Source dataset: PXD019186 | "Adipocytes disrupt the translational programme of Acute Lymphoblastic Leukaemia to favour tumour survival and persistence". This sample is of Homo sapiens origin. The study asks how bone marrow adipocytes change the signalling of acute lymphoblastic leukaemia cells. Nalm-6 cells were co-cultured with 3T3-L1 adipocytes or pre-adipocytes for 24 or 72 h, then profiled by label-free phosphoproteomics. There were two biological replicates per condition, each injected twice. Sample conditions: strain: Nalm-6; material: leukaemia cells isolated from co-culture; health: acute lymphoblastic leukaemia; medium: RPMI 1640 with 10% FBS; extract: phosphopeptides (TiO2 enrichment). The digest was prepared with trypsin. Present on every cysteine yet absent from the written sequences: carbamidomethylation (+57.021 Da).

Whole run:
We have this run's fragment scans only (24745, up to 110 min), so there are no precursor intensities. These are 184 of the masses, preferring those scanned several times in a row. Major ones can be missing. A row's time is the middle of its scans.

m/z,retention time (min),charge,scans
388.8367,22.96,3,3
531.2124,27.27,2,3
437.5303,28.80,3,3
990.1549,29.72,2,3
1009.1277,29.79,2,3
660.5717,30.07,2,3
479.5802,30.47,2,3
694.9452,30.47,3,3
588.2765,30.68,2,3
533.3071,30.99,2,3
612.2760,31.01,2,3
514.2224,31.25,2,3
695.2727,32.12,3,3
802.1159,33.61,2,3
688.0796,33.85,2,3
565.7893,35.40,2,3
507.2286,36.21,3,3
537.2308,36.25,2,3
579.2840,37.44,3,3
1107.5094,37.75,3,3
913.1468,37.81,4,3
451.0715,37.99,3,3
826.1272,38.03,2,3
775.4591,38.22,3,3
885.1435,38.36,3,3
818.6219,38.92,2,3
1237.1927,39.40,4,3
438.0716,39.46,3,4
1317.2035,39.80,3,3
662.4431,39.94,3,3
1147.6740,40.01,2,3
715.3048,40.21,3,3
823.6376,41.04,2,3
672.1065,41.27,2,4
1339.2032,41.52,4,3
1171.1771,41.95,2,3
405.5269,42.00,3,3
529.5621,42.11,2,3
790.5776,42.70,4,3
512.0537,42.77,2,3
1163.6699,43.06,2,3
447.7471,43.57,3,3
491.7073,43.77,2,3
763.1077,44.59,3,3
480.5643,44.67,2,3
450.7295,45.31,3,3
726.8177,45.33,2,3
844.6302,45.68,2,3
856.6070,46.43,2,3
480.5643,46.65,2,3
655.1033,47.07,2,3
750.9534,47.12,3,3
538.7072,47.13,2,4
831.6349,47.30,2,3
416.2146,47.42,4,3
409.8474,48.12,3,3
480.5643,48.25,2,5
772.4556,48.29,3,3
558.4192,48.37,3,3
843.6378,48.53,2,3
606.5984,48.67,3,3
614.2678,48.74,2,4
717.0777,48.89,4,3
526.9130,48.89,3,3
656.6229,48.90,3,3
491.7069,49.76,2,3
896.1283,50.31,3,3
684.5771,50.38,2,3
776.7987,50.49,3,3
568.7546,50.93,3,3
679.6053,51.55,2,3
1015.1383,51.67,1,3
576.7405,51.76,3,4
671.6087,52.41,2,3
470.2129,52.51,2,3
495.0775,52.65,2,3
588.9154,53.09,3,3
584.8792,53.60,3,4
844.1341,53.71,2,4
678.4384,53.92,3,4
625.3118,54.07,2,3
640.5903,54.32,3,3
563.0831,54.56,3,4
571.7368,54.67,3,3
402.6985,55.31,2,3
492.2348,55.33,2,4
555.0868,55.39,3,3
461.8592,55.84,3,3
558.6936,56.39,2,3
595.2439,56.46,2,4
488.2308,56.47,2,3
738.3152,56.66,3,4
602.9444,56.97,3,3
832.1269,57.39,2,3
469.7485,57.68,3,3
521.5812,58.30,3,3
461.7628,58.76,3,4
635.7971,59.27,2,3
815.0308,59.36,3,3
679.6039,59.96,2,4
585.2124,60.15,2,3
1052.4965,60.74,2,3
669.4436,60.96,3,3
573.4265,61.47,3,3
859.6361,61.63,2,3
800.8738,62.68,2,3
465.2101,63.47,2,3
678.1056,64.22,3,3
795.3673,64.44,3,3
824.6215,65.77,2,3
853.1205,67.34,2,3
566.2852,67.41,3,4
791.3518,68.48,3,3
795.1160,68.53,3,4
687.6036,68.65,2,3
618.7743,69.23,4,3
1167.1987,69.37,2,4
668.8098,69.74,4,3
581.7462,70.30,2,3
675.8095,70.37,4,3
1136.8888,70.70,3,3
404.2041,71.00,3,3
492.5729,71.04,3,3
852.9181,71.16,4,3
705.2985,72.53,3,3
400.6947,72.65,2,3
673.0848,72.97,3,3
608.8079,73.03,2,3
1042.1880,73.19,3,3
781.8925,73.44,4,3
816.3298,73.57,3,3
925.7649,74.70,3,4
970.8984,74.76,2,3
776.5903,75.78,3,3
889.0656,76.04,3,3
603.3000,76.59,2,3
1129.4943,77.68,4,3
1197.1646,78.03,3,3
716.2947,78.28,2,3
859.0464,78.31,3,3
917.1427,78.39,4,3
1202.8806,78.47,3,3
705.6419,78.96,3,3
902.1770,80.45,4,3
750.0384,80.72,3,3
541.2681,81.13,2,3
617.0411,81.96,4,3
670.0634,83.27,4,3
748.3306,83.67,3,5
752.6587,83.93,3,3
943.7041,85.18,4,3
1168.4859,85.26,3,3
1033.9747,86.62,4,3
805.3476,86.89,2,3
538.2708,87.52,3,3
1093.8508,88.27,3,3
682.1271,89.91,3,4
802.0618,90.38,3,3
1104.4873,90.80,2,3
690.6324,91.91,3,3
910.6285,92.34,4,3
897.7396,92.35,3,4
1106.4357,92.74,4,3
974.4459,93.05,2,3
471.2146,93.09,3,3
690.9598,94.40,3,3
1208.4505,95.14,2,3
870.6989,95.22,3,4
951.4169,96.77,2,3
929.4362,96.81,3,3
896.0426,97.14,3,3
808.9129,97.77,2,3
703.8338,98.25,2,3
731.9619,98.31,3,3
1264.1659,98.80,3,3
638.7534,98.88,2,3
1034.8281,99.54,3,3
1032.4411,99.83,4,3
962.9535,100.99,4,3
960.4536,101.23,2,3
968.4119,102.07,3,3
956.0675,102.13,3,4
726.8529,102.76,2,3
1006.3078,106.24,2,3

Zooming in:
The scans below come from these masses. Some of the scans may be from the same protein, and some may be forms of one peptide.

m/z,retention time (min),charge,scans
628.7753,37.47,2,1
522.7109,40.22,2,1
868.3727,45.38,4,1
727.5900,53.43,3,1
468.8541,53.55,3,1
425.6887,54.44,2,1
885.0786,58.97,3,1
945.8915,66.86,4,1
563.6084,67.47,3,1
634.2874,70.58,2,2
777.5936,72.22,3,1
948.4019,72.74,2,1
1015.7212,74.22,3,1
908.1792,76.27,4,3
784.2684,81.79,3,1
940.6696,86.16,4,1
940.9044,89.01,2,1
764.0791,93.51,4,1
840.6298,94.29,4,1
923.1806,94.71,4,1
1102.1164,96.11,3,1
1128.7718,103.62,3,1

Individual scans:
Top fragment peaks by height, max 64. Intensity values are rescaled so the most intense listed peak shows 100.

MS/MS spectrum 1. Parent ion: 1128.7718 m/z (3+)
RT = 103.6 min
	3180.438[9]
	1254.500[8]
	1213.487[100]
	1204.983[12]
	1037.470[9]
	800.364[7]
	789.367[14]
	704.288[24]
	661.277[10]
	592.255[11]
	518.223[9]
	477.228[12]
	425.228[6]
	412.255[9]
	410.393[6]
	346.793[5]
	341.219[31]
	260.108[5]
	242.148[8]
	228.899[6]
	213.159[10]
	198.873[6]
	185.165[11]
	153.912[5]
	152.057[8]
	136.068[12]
Sequences that fit:
1. VLQAMGYPTGFDADIECMSS[Phospho]DEKS[Phospho]DNESK, 0.25
2. VLQAMGYPTGFDADIECMS[Phospho]SDEKS[Phospho]DNESK, 0.25
3. VLQAMGY[Phospho]PTGFDADIECMSSDEKS[Phospho]DNESK, 0.20
4. VLQAMGYPT[Phospho]GFDADIECMSSDEKS[Phospho]DNESK, 0.15
Protein: Spermatid perinuclear RNA-binding protein (STRBP, Q96SI9), if the peptide is right
Explained peaks for the first candidate: 341.219 = b3, 789.367 = y7-H3PO4, 477.228 = y4, 185.165 = a2, 592.255 = y5, 213.159 = b2, 661.277 = y6-H3PO4, 412.255 = b4, 518.223 = int PTGFD, 260.108 = int AMG

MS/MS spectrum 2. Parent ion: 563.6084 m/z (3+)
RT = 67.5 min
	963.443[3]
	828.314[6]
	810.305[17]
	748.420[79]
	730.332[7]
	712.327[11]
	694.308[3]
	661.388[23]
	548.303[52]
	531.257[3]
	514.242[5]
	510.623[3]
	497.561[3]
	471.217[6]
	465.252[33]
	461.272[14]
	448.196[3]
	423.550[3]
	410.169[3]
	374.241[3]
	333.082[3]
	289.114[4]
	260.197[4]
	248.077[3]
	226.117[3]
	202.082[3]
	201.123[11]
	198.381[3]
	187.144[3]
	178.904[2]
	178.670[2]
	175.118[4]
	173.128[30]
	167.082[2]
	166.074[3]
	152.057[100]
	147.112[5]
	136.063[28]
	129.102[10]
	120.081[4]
Sequences that fit:
1. SKS[Phospho]DATASISLSSNLK, 0.45
2. S[Phospho]KSDATASISLSSNLK, 0.35
3. SKSDAT[Phospho]ASISLSSNLK, 0.15
Protein: Phosphatidylinositol 4-kinase beta (PI4KB, Q9UBF8)
Explained peaks for the first candidate: 748.420 = y7, 548.303 = y5, 173.128 = int SI-CO, 661.388 = y6, 810.305 = b8-H2O, 461.272 = y4, 201.123 = int SI, 129.102 = y1-H2O, 730.332 = b8-H3PO4, 828.314 = b8, 471.217 = b5-H3PO4, 147.112 = y1, 289.114 = int SSN, 260.197 = y2, 202.082 = int SN, 374.241 = y3

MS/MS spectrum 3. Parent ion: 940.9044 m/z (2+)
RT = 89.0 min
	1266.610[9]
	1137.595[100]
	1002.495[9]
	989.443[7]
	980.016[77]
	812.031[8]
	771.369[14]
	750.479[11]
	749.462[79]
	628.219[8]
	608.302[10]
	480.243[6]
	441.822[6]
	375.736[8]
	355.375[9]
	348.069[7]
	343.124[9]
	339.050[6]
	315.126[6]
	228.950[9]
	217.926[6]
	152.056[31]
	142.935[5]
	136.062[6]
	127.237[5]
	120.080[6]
Sequences that fit:
1. S[Phospho]DSASSEPVGIYQGFEK, 0.45
2. SDSAS[Phospho]SEPVGIYQGFEK, 0.20
3. SDS[Phospho]ASSEPVGIYQGFEK, 0.15
4. SDSASS[Phospho]EPVGIYQGFEK, 0.10
Protein: Isoform 2 of Protein kinase C delta type (PRKCD, Q05655-2) (or a close relative)
Explained peaks for the first candidate: 1137.595 = y10, 771.369 = y6, 608.302 = y5, 343.124 = b4-H3PO4, 480.243 = y4, 120.080 = Imm-F

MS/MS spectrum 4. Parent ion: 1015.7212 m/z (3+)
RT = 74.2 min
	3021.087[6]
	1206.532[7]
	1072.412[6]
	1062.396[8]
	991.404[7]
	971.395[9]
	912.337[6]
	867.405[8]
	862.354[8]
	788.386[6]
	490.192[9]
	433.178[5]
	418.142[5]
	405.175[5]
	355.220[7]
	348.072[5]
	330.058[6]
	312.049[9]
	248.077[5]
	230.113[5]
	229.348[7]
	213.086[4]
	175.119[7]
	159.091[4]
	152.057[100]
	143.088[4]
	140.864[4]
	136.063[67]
Sequences that fit:
1. QTGYGWICQECDS[Phospho]SSSKEDENEAER, 0.20
2. QTGYGWICQECDSSS[Phospho]SKEDENEAER, 0.20
3. QTGYGWICQECDSS[Phospho]SSKEDENEAER, 0.15
4. QTGYGWICQECDSSSS[Phospho]KEDENEAER, 0.05
Protein: PHD finger protein 14 (PHF14, O94880), if the peptide is right
Explained peaks for the first candidate: 490.192 = b5-NH3, 862.354 = y7, 991.404 = y8, 175.119 = y1, 1206.532 = y10, 788.386 = b7-H2O, 230.113 = b2, 433.178 = b4-NH3, 159.091 = Imm-W, 213.086 = b2-NH3

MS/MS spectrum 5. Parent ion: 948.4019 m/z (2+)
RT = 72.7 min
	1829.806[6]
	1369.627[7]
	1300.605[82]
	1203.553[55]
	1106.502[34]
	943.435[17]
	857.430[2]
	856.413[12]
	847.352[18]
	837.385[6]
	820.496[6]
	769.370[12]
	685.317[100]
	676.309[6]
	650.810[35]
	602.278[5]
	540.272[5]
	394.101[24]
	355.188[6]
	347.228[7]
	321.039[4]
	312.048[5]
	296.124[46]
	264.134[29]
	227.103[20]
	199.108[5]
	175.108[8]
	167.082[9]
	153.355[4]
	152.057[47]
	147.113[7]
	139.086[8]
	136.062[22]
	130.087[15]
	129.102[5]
Sequences that fit:
1. TTPES[Phospho]PPYSSGSYDSIK, 0.98
Protein: Nucleolar protein 4-like (NOL4L, Q96MY1)
Explained peaks: 685.317 = y13-H3PO4 2+, 1300.605 = y12, 1203.553 = y11, 650.810 = y12 2+, 1106.502 = y10, 394.101 = int PES[Phospho], 227.103 = int PE, 847.352 = y15 2+, 943.435 = y9, 130.087 = y1-NH3, 856.413 = y8, 769.370 = y7, 175.108 = a2, 1369.627 = y13-H3PO4, 147.113 = y1, 347.228 = y3, 129.102 = y1-H2O, 199.108 = int TP, 602.278 = y11 2+

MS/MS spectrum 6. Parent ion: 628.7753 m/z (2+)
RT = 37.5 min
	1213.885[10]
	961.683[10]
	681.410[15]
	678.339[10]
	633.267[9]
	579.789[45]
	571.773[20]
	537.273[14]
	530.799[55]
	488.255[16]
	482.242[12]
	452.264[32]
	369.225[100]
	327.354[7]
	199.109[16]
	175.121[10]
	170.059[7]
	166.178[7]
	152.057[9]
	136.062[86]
Sequences that fit:
1. NS[Phospho]PVTKT[Phospho]PPR, 0.98
Protein: Eukaryotic translation initiation factor 4E-binding protein 1 (EIF4EBP1, Q13541)
Explained peaks: 369.225 = y3, 579.789 = precursor-H3PO4 2+, 452.264 = y4-H3PO4, 488.255 = y8 2+, 681.410 = y6-H3PO4, 678.339 = y5, 175.121 = y1

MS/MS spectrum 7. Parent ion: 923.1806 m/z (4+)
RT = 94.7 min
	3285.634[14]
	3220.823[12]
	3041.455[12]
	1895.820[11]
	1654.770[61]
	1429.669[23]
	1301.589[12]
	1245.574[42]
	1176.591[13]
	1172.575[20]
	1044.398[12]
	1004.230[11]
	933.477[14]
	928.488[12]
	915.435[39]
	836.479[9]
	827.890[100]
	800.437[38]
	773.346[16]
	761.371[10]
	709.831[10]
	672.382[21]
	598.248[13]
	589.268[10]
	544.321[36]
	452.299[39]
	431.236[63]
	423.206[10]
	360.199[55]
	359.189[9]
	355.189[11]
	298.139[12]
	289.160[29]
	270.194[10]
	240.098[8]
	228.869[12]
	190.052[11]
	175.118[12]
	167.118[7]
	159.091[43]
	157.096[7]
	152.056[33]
Sequences that fit:
1. RLS[Phospho]LPNTAWGSPSPEAAGYPGAGAEDEQQQLAANR, 0.90
Protein: Protein MTSS 2 (MTSS2, Q765P7)
Explained peaks: 827.890 = y16 2+, 431.236 = y4, 1654.770 = y16, 360.199 = y3, 159.091 = Imm-W, 1245.574 = b11-H2O, 915.435 = b8-H2O, 452.299 = b4-H3PO4, 800.437 = y7, 544.321 = y5, 289.160 = y2, 1429.669 = y13, 672.382 = y6, 1172.575 = y10, 175.118 = y1, 298.139 = int PEA, 1301.589 = y11, 928.488 = y8, 423.206 = b7-NH3 2+, 761.371 = b6, 270.194 = b2

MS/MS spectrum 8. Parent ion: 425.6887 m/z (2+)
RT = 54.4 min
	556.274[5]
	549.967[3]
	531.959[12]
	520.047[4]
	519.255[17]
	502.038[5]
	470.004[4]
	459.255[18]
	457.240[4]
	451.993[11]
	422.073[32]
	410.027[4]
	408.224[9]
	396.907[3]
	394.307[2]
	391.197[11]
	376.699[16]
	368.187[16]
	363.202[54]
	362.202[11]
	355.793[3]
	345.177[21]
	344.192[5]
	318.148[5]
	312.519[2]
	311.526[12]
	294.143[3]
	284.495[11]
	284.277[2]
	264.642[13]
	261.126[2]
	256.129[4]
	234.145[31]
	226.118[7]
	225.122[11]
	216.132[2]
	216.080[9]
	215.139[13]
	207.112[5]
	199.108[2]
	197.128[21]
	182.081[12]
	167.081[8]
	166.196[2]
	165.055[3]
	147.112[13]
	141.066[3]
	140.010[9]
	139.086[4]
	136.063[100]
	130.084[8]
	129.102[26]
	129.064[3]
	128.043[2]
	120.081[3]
Sequences that fit:
1. [Gln->pyro-Glu]-QLS[Phospho]PQSK, 0.99
Protein: Zinc finger CCCH domain-containing protein 18 (ZC3H18, Q86VM9)
Explained peaks: 234.145 = y2, 129.102 = y1-H2O, 345.177 = y3-NH3, 197.128 = a2, 459.255 = y4, 519.255 = b5-H3PO4, 376.699 = precursor-H3PO4 2+, 264.642 = y5-H3PO4 2+, 147.112 = y1, 225.122 = b2, 391.197 = b4-H3PO4, 362.202 = y3, 130.084 = y1-NH3, 207.112 = b2-H2O, 344.192 = y3-H2O, 294.143 = b3-H3PO4, 216.132 = y2-H2O

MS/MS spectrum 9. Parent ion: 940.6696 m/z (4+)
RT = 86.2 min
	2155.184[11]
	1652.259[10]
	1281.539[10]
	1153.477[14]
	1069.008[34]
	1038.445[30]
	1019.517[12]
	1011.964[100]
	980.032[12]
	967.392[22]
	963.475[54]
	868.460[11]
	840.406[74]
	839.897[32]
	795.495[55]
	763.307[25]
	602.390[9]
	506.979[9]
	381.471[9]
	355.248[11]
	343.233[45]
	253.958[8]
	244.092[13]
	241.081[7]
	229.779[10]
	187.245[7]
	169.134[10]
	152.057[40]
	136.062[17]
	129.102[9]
Sequences that fit:
1. LEEHAEEEANEEDVLGDETEEEET[Phospho]KPIELPVK, 0.45
2. LEEHAEEEANEEDVLGDET[Phospho]EEEETKPIELPVK, 0.45
Protein: SAP domain-containing ribonucleoprotein (SARNP, P82979)
Explained peaks for the first candidate: 1011.964 = y17 2+, 795.495 = y7, 343.233 = y3, 1038.445 = b9, 763.307 = b13 2+, 967.392 = b8, 244.092 = int NE, 1019.517 = y18-H3PO4 2+, 1281.539 = b11, 129.102 = y1-H2O

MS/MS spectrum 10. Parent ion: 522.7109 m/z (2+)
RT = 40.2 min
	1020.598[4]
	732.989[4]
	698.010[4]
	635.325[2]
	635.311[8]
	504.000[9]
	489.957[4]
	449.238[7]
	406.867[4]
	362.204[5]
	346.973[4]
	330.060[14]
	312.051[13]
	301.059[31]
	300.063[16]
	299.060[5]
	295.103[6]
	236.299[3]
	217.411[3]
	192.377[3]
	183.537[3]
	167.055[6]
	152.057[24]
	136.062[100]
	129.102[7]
Sequences that fit:
1. S[Phospho]QNWSSQK, 0.90
Protein: PHD finger protein 14 (PHF14, O94880)
Explained peaks: 635.311 = y5, 129.102 = y1-H2O, 449.238 = y4, 362.204 = y3

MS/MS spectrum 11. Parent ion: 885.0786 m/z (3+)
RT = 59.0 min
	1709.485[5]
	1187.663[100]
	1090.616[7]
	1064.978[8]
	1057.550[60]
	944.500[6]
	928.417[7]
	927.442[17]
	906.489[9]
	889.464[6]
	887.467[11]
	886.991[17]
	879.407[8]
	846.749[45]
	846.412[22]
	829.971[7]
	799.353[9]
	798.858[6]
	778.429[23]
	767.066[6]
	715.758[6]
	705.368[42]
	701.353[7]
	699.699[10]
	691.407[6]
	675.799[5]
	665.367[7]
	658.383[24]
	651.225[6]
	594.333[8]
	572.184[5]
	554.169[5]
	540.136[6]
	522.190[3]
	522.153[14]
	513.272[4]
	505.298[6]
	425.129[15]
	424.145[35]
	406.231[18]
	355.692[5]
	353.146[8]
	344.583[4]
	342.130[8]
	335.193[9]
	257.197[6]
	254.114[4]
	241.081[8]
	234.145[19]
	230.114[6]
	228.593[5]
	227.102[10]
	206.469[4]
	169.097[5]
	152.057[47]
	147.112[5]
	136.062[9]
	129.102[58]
Sequences that fit:
1. QES[Phospho]DPEDDDVKKPALQSSVVATSK, 0.99
Protein: Pinin (PNN, Q9H307)
Explained peaks: 1187.663 = y12, 1057.550 = y20 2+, 129.102 = y1-H2O, 658.383 = y13 2+, 778.429 = y8, 234.145 = y2, 406.231 = y4, 886.991 = y17 2+, 227.102 = int PE, 906.489 = y9, 335.193 = y3, 342.130 = int DPE, 594.333 = y12 2+, 879.407 = precursor-NH3 3+, 241.081 = b2-NH3, 1090.616 = y11, 691.407 = y7, 944.500 = y18 2+, 257.197 = int KK, 230.114 = a2, 540.136 = b4, 889.464 = y9-NH3, 505.298 = y5, 147.112 = y1, 572.184 = int PEDDD, 169.097 = int PA

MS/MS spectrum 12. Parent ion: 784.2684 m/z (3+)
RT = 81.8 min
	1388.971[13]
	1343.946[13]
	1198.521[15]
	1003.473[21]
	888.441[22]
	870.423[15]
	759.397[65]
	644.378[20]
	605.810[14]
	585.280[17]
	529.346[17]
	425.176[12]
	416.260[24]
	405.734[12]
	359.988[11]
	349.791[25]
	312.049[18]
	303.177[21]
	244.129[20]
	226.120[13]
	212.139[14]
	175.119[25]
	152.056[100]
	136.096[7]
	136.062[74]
Sequences that fit:
1. KT[Phospho]SS[Phospho]DDES[Phospho]EEDEDDLLQR, 0.25
2. KT[Phospho]S[Phospho]SDDES[Phospho]EEDEDDLLQR, 0.25
3. KTS[Phospho]S[Phospho]DDES[Phospho]EEDEDDLLQR, 0.25
4. KT[Phospho]S[Phospho]S[Phospho]DDESEEDEDDLLQR, 0.20
Protein: U3 small nucleolar RNA-associated protein 18 homolog (UTP18, Q9Y5J1)
Explained peaks for the first candidate: 759.397 = y6, 175.119 = y1, 416.260 = y3, 888.441 = y7, 1003.473 = y8, 303.177 = y2, 644.378 = y5, 529.346 = y4, 870.423 = y7-H2O, 212.139 = b2-H3PO4

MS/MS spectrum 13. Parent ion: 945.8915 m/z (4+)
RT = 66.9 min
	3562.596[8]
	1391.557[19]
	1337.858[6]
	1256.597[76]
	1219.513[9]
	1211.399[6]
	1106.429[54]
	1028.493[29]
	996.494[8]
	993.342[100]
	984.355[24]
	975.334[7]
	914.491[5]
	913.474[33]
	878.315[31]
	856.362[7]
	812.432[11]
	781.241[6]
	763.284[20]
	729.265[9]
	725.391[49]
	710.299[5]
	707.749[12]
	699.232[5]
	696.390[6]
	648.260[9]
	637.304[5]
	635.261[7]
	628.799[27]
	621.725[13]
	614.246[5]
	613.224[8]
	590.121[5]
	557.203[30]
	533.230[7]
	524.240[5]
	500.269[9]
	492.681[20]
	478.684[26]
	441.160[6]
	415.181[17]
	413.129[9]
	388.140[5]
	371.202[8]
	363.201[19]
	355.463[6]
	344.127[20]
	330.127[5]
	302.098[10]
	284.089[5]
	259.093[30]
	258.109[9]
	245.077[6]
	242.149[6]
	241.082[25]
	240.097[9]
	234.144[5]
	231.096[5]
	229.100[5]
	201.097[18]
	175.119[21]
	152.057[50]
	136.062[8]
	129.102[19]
Sequences that fit:
1. IKEEPVS[Phospho]EEGEEDEEQEAEEEPMDTSPSGLHSK, 0.90
Protein: DNA-directed RNA polymerase III subunit RPC5 (POLR3E, Q9NVU0)
Explained peaks: 1256.597 = y12, 725.391 = y7, 913.474 = y9, 1028.493 = y10, 628.799 = y12 2+, 344.127 = int PMD, 129.102 = y1-H2O, 363.201 = y7 2+, 812.432 = y8, 500.269 = b4, 371.202 = y3, 856.362 = b15-H3PO4 2+, 696.390 = b6, 234.144 = y2, 330.127 = int EAE

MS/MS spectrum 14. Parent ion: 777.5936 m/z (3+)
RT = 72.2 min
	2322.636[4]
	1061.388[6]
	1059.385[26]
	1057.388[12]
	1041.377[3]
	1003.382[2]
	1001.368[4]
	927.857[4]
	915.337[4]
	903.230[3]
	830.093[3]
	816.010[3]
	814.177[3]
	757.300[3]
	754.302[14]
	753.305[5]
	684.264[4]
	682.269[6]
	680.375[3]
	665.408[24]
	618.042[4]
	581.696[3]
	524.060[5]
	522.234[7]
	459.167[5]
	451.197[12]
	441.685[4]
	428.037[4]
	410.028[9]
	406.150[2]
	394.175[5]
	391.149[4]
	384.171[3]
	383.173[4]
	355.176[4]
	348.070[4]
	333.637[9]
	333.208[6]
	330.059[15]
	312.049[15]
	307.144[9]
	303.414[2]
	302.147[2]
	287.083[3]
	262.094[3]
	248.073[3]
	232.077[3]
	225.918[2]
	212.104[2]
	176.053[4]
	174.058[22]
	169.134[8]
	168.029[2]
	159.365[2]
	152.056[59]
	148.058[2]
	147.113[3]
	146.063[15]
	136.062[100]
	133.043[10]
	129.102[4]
Sequences that fit:
1. [Acetyl]-M[Oxidation]DPNCSCAAGVS[Phospho]CTCAGSCK, 0.70
2. [Acetyl]-M[Oxidation]DPNCSCAAGVSCT[Phospho]CAGSCK, 0.15
3. [Acetyl]-M[Oxidation]DPNCS[Phospho]CAAGVSCTCAGSCK, 0.05
Protein: Metallothionein-1F (MT1F, P04733)
Explained peaks for the first candidate: 451.197 = y4, 133.043 = Imm-C(cam), 307.144 = y2, 522.234 = y5, 682.269 = y6, 394.175 = y3, 129.102 = y1-H2O, 147.113 = y1

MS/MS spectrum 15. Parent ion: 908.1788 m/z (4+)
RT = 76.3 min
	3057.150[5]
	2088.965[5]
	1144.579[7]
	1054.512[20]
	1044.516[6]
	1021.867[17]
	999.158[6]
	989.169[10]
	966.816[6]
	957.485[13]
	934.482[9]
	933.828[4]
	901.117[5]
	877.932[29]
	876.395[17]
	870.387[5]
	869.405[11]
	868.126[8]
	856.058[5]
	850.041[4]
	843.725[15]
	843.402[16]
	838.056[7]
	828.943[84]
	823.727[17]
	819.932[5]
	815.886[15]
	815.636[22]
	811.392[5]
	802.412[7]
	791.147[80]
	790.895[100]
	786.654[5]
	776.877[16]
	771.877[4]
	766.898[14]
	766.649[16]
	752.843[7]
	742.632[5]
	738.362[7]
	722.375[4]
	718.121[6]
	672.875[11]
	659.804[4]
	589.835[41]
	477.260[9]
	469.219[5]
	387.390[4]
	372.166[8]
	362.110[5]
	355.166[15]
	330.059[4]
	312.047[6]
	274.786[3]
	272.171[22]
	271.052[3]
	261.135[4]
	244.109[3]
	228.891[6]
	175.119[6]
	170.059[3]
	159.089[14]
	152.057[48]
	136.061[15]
Sequences that fit:
1. WGQPPS[Phospho]PTPVPRPPDADPNTPS[Phospho]PKPLEGRPER, 0.55
2. WGQPPSPT[Phospho]PVPRPPDADPNTPS[Phospho]PKPLEGRPER, 0.30
Protein: Chromodomain-helicase-DNA-binding protein 4 (CHD4, Q14839)
Explained peaks for the first candidate: 828.943 = y15-H3PO4 2+, 589.835 = y10 2+, 877.932 = y15 2+, 159.089 = Imm-W, 672.875 = y12-H3PO4 2+, 477.260 = y8 2+, 372.166 = b3, 175.119 = y1, 469.219 = b4, 362.110 = int PPS[Phospho], 244.109 = b2

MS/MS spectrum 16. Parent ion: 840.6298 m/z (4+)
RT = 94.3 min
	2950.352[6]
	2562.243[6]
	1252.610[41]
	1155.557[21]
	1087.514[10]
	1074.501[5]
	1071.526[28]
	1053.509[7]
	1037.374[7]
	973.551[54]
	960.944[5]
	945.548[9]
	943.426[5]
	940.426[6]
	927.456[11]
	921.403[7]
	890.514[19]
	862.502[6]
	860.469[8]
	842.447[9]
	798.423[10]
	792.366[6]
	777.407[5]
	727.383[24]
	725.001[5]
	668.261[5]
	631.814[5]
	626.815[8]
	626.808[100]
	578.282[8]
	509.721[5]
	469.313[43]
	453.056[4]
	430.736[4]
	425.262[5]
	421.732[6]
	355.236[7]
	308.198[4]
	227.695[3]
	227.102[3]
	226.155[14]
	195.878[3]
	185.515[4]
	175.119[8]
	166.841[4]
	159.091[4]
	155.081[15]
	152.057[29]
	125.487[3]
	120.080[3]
Sequences that fit:
1. T[Phospho]PPRDLPTIPGVTS[Phospho]PSSDEPPMEASQSHLR, 0.60
2. T[Phospho]PPRDLPTIPGVTSPS[Phospho]SDEPPMEASQSHLR, 0.10
3. T[Phospho]PPRDLPTIPGVT[Phospho]SPSSDEPPMEASQSHLR, 0.10
Protein: Eukaryotic translation initiation factor 4E-binding protein 1 (EIF4EBP1, Q13541)
Explained peaks for the first candidate: 626.808 = y11 2+, 973.551 = b9-H3PO4, 1252.610 = y11, 1071.526 = b9, 727.383 = y6, 1155.557 = y10, 155.081 = int PG, 927.456 = y8, 798.423 = y7, 578.282 = y10 2+, 860.469 = b8-H3PO4, 175.119 = y1, 1053.509 = b9-H2O, 940.426 = b8-H2O, 792.366 = y14 2+, 425.262 = y3, 943.426 = y26 3+, 430.736 = b8-H3PO4 2+, 227.102 = int EP

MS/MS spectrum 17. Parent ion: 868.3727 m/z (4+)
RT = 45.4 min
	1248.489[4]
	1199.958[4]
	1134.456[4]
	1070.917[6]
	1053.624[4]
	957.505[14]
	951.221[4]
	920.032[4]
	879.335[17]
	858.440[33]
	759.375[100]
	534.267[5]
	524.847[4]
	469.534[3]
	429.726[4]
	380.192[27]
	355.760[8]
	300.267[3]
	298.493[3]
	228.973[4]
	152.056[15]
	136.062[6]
Sequences that fit:
1. SSSQRS[Phospho]PS[Phospho]PGPNHTSNSSNASNATVVPQNSSAR, 0.15
2. S[Phospho]SSQRSPS[Phospho]PGPNHTSNSSNASNATVVPQNSSAR, 0.05
3. SS[Phospho]SQRSPS[Phospho]PGPNHTSNSSNASNATVVPQNSSAR, 0.05
4. SS[Phospho]SQRS[Phospho]PSPGPNHTSNSSNASNATVVPQNSSAR, 0.05
Protein: WW domain-containing adapter protein with coiled-coil (WAC, Q9BTA9), if the peptide is right
Explained peaks for the first candidate: 759.375 = y7, 858.440 = y8, 380.192 = y7 2+, 879.335 = b8-H3PO4, 957.505 = y9, 1070.917 = b20 2+, 534.267 = y5, 429.726 = y8 2+, 1248.489 = b24-H2O 2+

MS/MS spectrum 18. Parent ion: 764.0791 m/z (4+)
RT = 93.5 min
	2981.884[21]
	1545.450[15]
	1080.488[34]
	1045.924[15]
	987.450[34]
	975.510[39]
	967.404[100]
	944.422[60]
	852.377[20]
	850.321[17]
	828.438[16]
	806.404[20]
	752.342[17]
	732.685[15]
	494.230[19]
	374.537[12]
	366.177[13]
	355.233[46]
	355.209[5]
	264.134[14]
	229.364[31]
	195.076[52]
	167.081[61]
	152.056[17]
Sequences that fit: no reliable match

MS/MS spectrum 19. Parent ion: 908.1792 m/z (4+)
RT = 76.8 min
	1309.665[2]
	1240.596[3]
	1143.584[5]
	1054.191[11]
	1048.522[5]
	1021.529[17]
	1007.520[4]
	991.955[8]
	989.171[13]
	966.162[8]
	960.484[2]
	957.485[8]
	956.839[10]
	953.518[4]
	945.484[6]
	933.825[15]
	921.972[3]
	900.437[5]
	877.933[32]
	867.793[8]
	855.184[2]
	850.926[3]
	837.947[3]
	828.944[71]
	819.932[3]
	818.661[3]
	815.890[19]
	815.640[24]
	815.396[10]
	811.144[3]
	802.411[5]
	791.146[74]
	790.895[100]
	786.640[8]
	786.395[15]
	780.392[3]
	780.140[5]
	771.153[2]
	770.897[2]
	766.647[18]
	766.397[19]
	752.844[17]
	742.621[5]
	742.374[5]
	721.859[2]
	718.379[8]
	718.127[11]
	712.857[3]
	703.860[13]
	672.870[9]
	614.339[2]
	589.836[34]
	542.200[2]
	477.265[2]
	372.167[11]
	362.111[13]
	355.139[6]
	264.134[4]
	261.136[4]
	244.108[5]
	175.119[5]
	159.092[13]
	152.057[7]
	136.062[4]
Sequences that fit:
1. WGQPPS[Phospho]PTPVPRPPDADPNTPS[Phospho]PKPLEGRPER, 0.60
2. WGQPPSPT[Phospho]PVPRPPDADPNTPS[Phospho]PKPLEGRPER, 0.30
Protein: Chromodomain-helicase-DNA-binding protein 4 (CHD4, Q14839)
Explained peaks for the first candidate: 828.944 = y15-H3PO4 2+, 589.836 = y10 2+, 877.933 = y15 2+, 362.111 = int PPS[Phospho], 159.092 = Imm-W, 372.167 = b3, 672.870 = y12-H3PO4 2+, 355.139 = b3-NH3, 244.108 = b2, 175.119 = y1, 953.518 = y8, 921.972 = y17-H3PO4 2+, 712.857 = y12-H2O 2+, 614.339 = y5, 721.859 = y12 2+, 477.265 = y8 2+

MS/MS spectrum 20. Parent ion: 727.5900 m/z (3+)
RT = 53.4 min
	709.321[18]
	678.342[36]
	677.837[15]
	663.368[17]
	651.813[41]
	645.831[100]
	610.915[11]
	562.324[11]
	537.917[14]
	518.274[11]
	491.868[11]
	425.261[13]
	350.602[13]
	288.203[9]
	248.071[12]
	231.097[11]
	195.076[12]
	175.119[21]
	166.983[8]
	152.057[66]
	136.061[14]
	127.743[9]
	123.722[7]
Sequences that fit:
1. EEQT[Phospho]DT[Phospho]S[Phospho]DGESVTHHIR, 0.45
2. EEQT[Phospho]DTS[Phospho]DGES[Phospho]VTHHIR, 0.20
3. EEQTDT[Phospho]S[Phospho]DGES[Phospho]VTHHIR, 0.10
4. EEQT[Phospho]DT[Phospho]SDGES[Phospho]VTHHIR, 0.10
Protein: Guanine nucleotide-binding protein-like 1 (GNL1, P36915)
Explained peaks for the first candidate: 175.119 = y1, 663.368 = y5, 425.261 = y3, 562.324 = y4, 518.274 = y9 2+, 231.097 = a2, 288.203 = y2

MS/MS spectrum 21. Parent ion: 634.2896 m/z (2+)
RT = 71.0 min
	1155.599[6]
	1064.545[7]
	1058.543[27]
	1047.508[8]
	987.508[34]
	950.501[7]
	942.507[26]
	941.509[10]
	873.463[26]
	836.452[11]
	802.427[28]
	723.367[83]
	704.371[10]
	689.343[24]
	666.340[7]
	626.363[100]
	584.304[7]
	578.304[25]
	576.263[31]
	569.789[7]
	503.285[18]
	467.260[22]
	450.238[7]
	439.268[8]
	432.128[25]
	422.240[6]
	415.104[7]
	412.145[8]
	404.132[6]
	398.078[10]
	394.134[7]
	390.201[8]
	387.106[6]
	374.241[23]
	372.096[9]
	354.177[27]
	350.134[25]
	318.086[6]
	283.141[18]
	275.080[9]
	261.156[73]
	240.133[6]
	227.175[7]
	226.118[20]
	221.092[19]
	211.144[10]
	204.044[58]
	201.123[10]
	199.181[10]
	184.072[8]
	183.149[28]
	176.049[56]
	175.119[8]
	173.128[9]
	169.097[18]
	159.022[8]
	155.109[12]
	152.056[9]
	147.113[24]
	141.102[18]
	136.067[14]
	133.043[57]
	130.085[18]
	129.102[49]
Sequences that fit:
1. [Carbamyl]-CNNLGYEINK, 0.90
Protein: Lipoprotein lipase (LPL, P06858)
Explained peaks: 723.367 = y6, 261.156 = y2, 204.044 = b1, 133.043 = Imm-C(cam), 176.049 = a1, 129.102 = y1-H2O, 432.128 = b3, 350.134 = int GYE, 147.113 = y1, 374.241 = y3, 503.285 = y4, 130.085 = y1-NH3, 836.452 = y7, 1047.508 = y9-NH3, 666.340 = y5, 415.104 = b3-NH3, 950.501 = y8, 1064.545 = y9, 404.132 = a3, 318.086 = b2

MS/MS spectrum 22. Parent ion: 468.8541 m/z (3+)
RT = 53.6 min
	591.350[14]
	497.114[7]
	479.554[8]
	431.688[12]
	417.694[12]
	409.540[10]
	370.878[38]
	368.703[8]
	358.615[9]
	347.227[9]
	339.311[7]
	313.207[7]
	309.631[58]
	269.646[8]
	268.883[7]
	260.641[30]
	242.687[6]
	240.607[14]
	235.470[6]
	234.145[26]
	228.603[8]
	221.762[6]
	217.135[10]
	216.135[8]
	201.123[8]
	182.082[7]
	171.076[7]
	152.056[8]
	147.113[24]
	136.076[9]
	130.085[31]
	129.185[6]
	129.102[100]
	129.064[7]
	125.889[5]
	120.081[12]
Sequences that fit:
1. RRS[Phospho]S[Phospho]S[Phospho]PFLSK, 0.98
Protein: Cyclin-dependent kinase 12 (CDK12, Q9NYV4)
Explained peaks: 129.102 = y1-H2O, 130.085 = y1-NH3, 234.145 = y2, 147.113 = y1, 240.607 = b3 2+, 591.350 = y5, 120.081 = Imm-F, 358.615 = b5-H3PO4 2+, 347.227 = y3, 216.135 = y2-H2O, 313.207 = b2

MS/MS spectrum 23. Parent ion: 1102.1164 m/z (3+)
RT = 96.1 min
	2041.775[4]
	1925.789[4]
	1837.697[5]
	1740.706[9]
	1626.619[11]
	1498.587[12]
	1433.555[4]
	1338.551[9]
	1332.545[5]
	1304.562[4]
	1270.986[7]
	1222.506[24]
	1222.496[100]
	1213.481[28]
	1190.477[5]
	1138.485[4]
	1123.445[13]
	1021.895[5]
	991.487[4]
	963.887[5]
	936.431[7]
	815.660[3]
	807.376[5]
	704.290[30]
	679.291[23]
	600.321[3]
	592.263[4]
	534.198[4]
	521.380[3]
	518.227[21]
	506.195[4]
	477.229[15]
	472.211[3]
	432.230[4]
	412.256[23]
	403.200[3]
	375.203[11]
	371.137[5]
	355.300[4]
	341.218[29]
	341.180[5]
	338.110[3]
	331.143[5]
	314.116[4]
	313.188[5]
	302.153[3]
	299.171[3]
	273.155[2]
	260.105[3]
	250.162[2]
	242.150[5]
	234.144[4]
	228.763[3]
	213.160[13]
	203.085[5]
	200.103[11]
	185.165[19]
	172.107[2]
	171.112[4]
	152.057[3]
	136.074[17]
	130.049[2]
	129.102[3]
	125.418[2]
Sequences that fit:
1. VLQAMGYPTGFDADIECMS[Phospho]SDEKSDNESK, 0.95
Protein: Spermatid perinuclear RNA-binding protein (STRBP, Q96SI9)
Explained peaks: 1222.496 = y22-H3PO4 2+, 341.218 = b3, 412.256 = b4, 679.291 = y6, 518.227 = int PTGFD, 185.165 = a2, 136.074 = Imm-Y, 477.229 = y4, 1123.445 = y20-H3PO4 2+, 213.160 = b2, 1498.587 = y13-H3PO4, 200.103 = int QA, 1740.706 = y15-H3PO4, 1338.551 = y12-H3PO4, 936.431 = y8, 242.150 = int LQ, 807.376 = y7, 963.887 = y17-H3PO4 2+, 331.143 = y6-H2O 2+, 313.188 = int LQA, 1332.545 = y24-H3PO4 2+, 203.085 = int AM, 2041.775 = y18-H3PO4, 1138.485 = y10, 592.263 = y5, 234.144 = y2, 1433.555 = y26-H3PO4 2+, 600.321 = b6, 403.200 = int PTGF, 129.102 = y1-H2O, 260.105 = int AMG, 172.107 = int QA-CO

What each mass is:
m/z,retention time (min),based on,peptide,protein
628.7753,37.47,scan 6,NS[Phospho]PVTKT[Phospho]PPR,EIF4EBP1
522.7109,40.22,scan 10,S[Phospho]QNWSSQK,PHF14
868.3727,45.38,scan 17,SSSQRS[Phospho]PS[Phospho]PGPNHTSNSSNASNATVVPQNSSAR (only a guess),"WAC, if the peptide is right"
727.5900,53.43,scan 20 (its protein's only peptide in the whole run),EEQT[Phospho]DT[Phospho]S[Phospho]DGESVTHHIR (site uncertain),GNL1 (rests on one peptide)
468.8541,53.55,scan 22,RRS[Phospho]S[Phospho]S[Phospho]PFLSK,CDK12
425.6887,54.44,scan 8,[Gln->pyro-Glu]-QLS[Phospho]PQSK,ZC3H18
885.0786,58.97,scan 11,QES[Phospho]DPEDDDVKKPALQSSVVATSK,PNN
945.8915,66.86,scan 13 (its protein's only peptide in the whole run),IKEEPVS[Phospho]EEGEEDEEQEAEEEPMDTSPSGLHSK,POLR3E (rests on one peptide)
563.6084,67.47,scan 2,SKS[Phospho]DATASISLSSNLK (site uncertain),PI4KB
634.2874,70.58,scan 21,[Carbamyl]-CNNLGYEINK,LPL
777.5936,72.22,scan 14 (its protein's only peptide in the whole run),[Acetyl]-M[Oxidation]DPNCSCAAGVS[Phospho]CTCAGSCK (site uncertain),MT1F (rests on one peptide)
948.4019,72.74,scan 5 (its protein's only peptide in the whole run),TTPES[Phospho]PPYSSGSYDSIK,NOL4L (rests on one peptide)
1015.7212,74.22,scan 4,QTGYGWICQECDS[Phospho]SSSKEDENEAER (only a guess),"PHF14, if the peptide is right"
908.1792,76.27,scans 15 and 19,WGQPPS[Phospho]PTPVPRPPDADPNTPS[Phospho]PKPLEGRPER (site uncertain),CHD4
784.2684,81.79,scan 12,KT[Phospho]SS[Phospho]DDES[Phospho]EEDEDDLLQR (site uncertain),UTP18
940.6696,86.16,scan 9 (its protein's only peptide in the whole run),LEEHAEEEANEEDVLGDETEEEET[Phospho]KPIELPVK (site uncertain),SARNP (rests on one peptide)
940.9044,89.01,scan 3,S[Phospho]DSASSEPVGIYQGFEK (site uncertain),PRKCD (or a close relative)
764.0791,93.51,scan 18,unassigned,-
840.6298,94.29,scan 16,T[Phospho]PPRDLPTIPGVTS[Phospho]PSSDEPPMEASQSHLR (site uncertain),EIF4EBP1
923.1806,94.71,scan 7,RLS[Phospho]LPNTAWGSPSPEAAGYPGAGAEDEQQQLAANR,MTSS2
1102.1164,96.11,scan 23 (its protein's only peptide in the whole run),VLQAMGYPTGFDADIECMS[Phospho]SDEKSDNESK,STRBP (rests on one peptide)
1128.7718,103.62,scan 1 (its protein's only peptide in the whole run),VLQAMGYPTGFDADIECMSS[Phospho]DEKS[Phospho]DNESK (only a guess),"STRBP, if the peptide is right (rests on one peptide)"

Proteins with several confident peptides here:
- Scans 6 and 16: 2 peptides of Eukaryotic translation initiation factor 4E-binding protein 1 (EIF4EBP1, Q13541). These scans cover residues 64-99 of its 118 residues.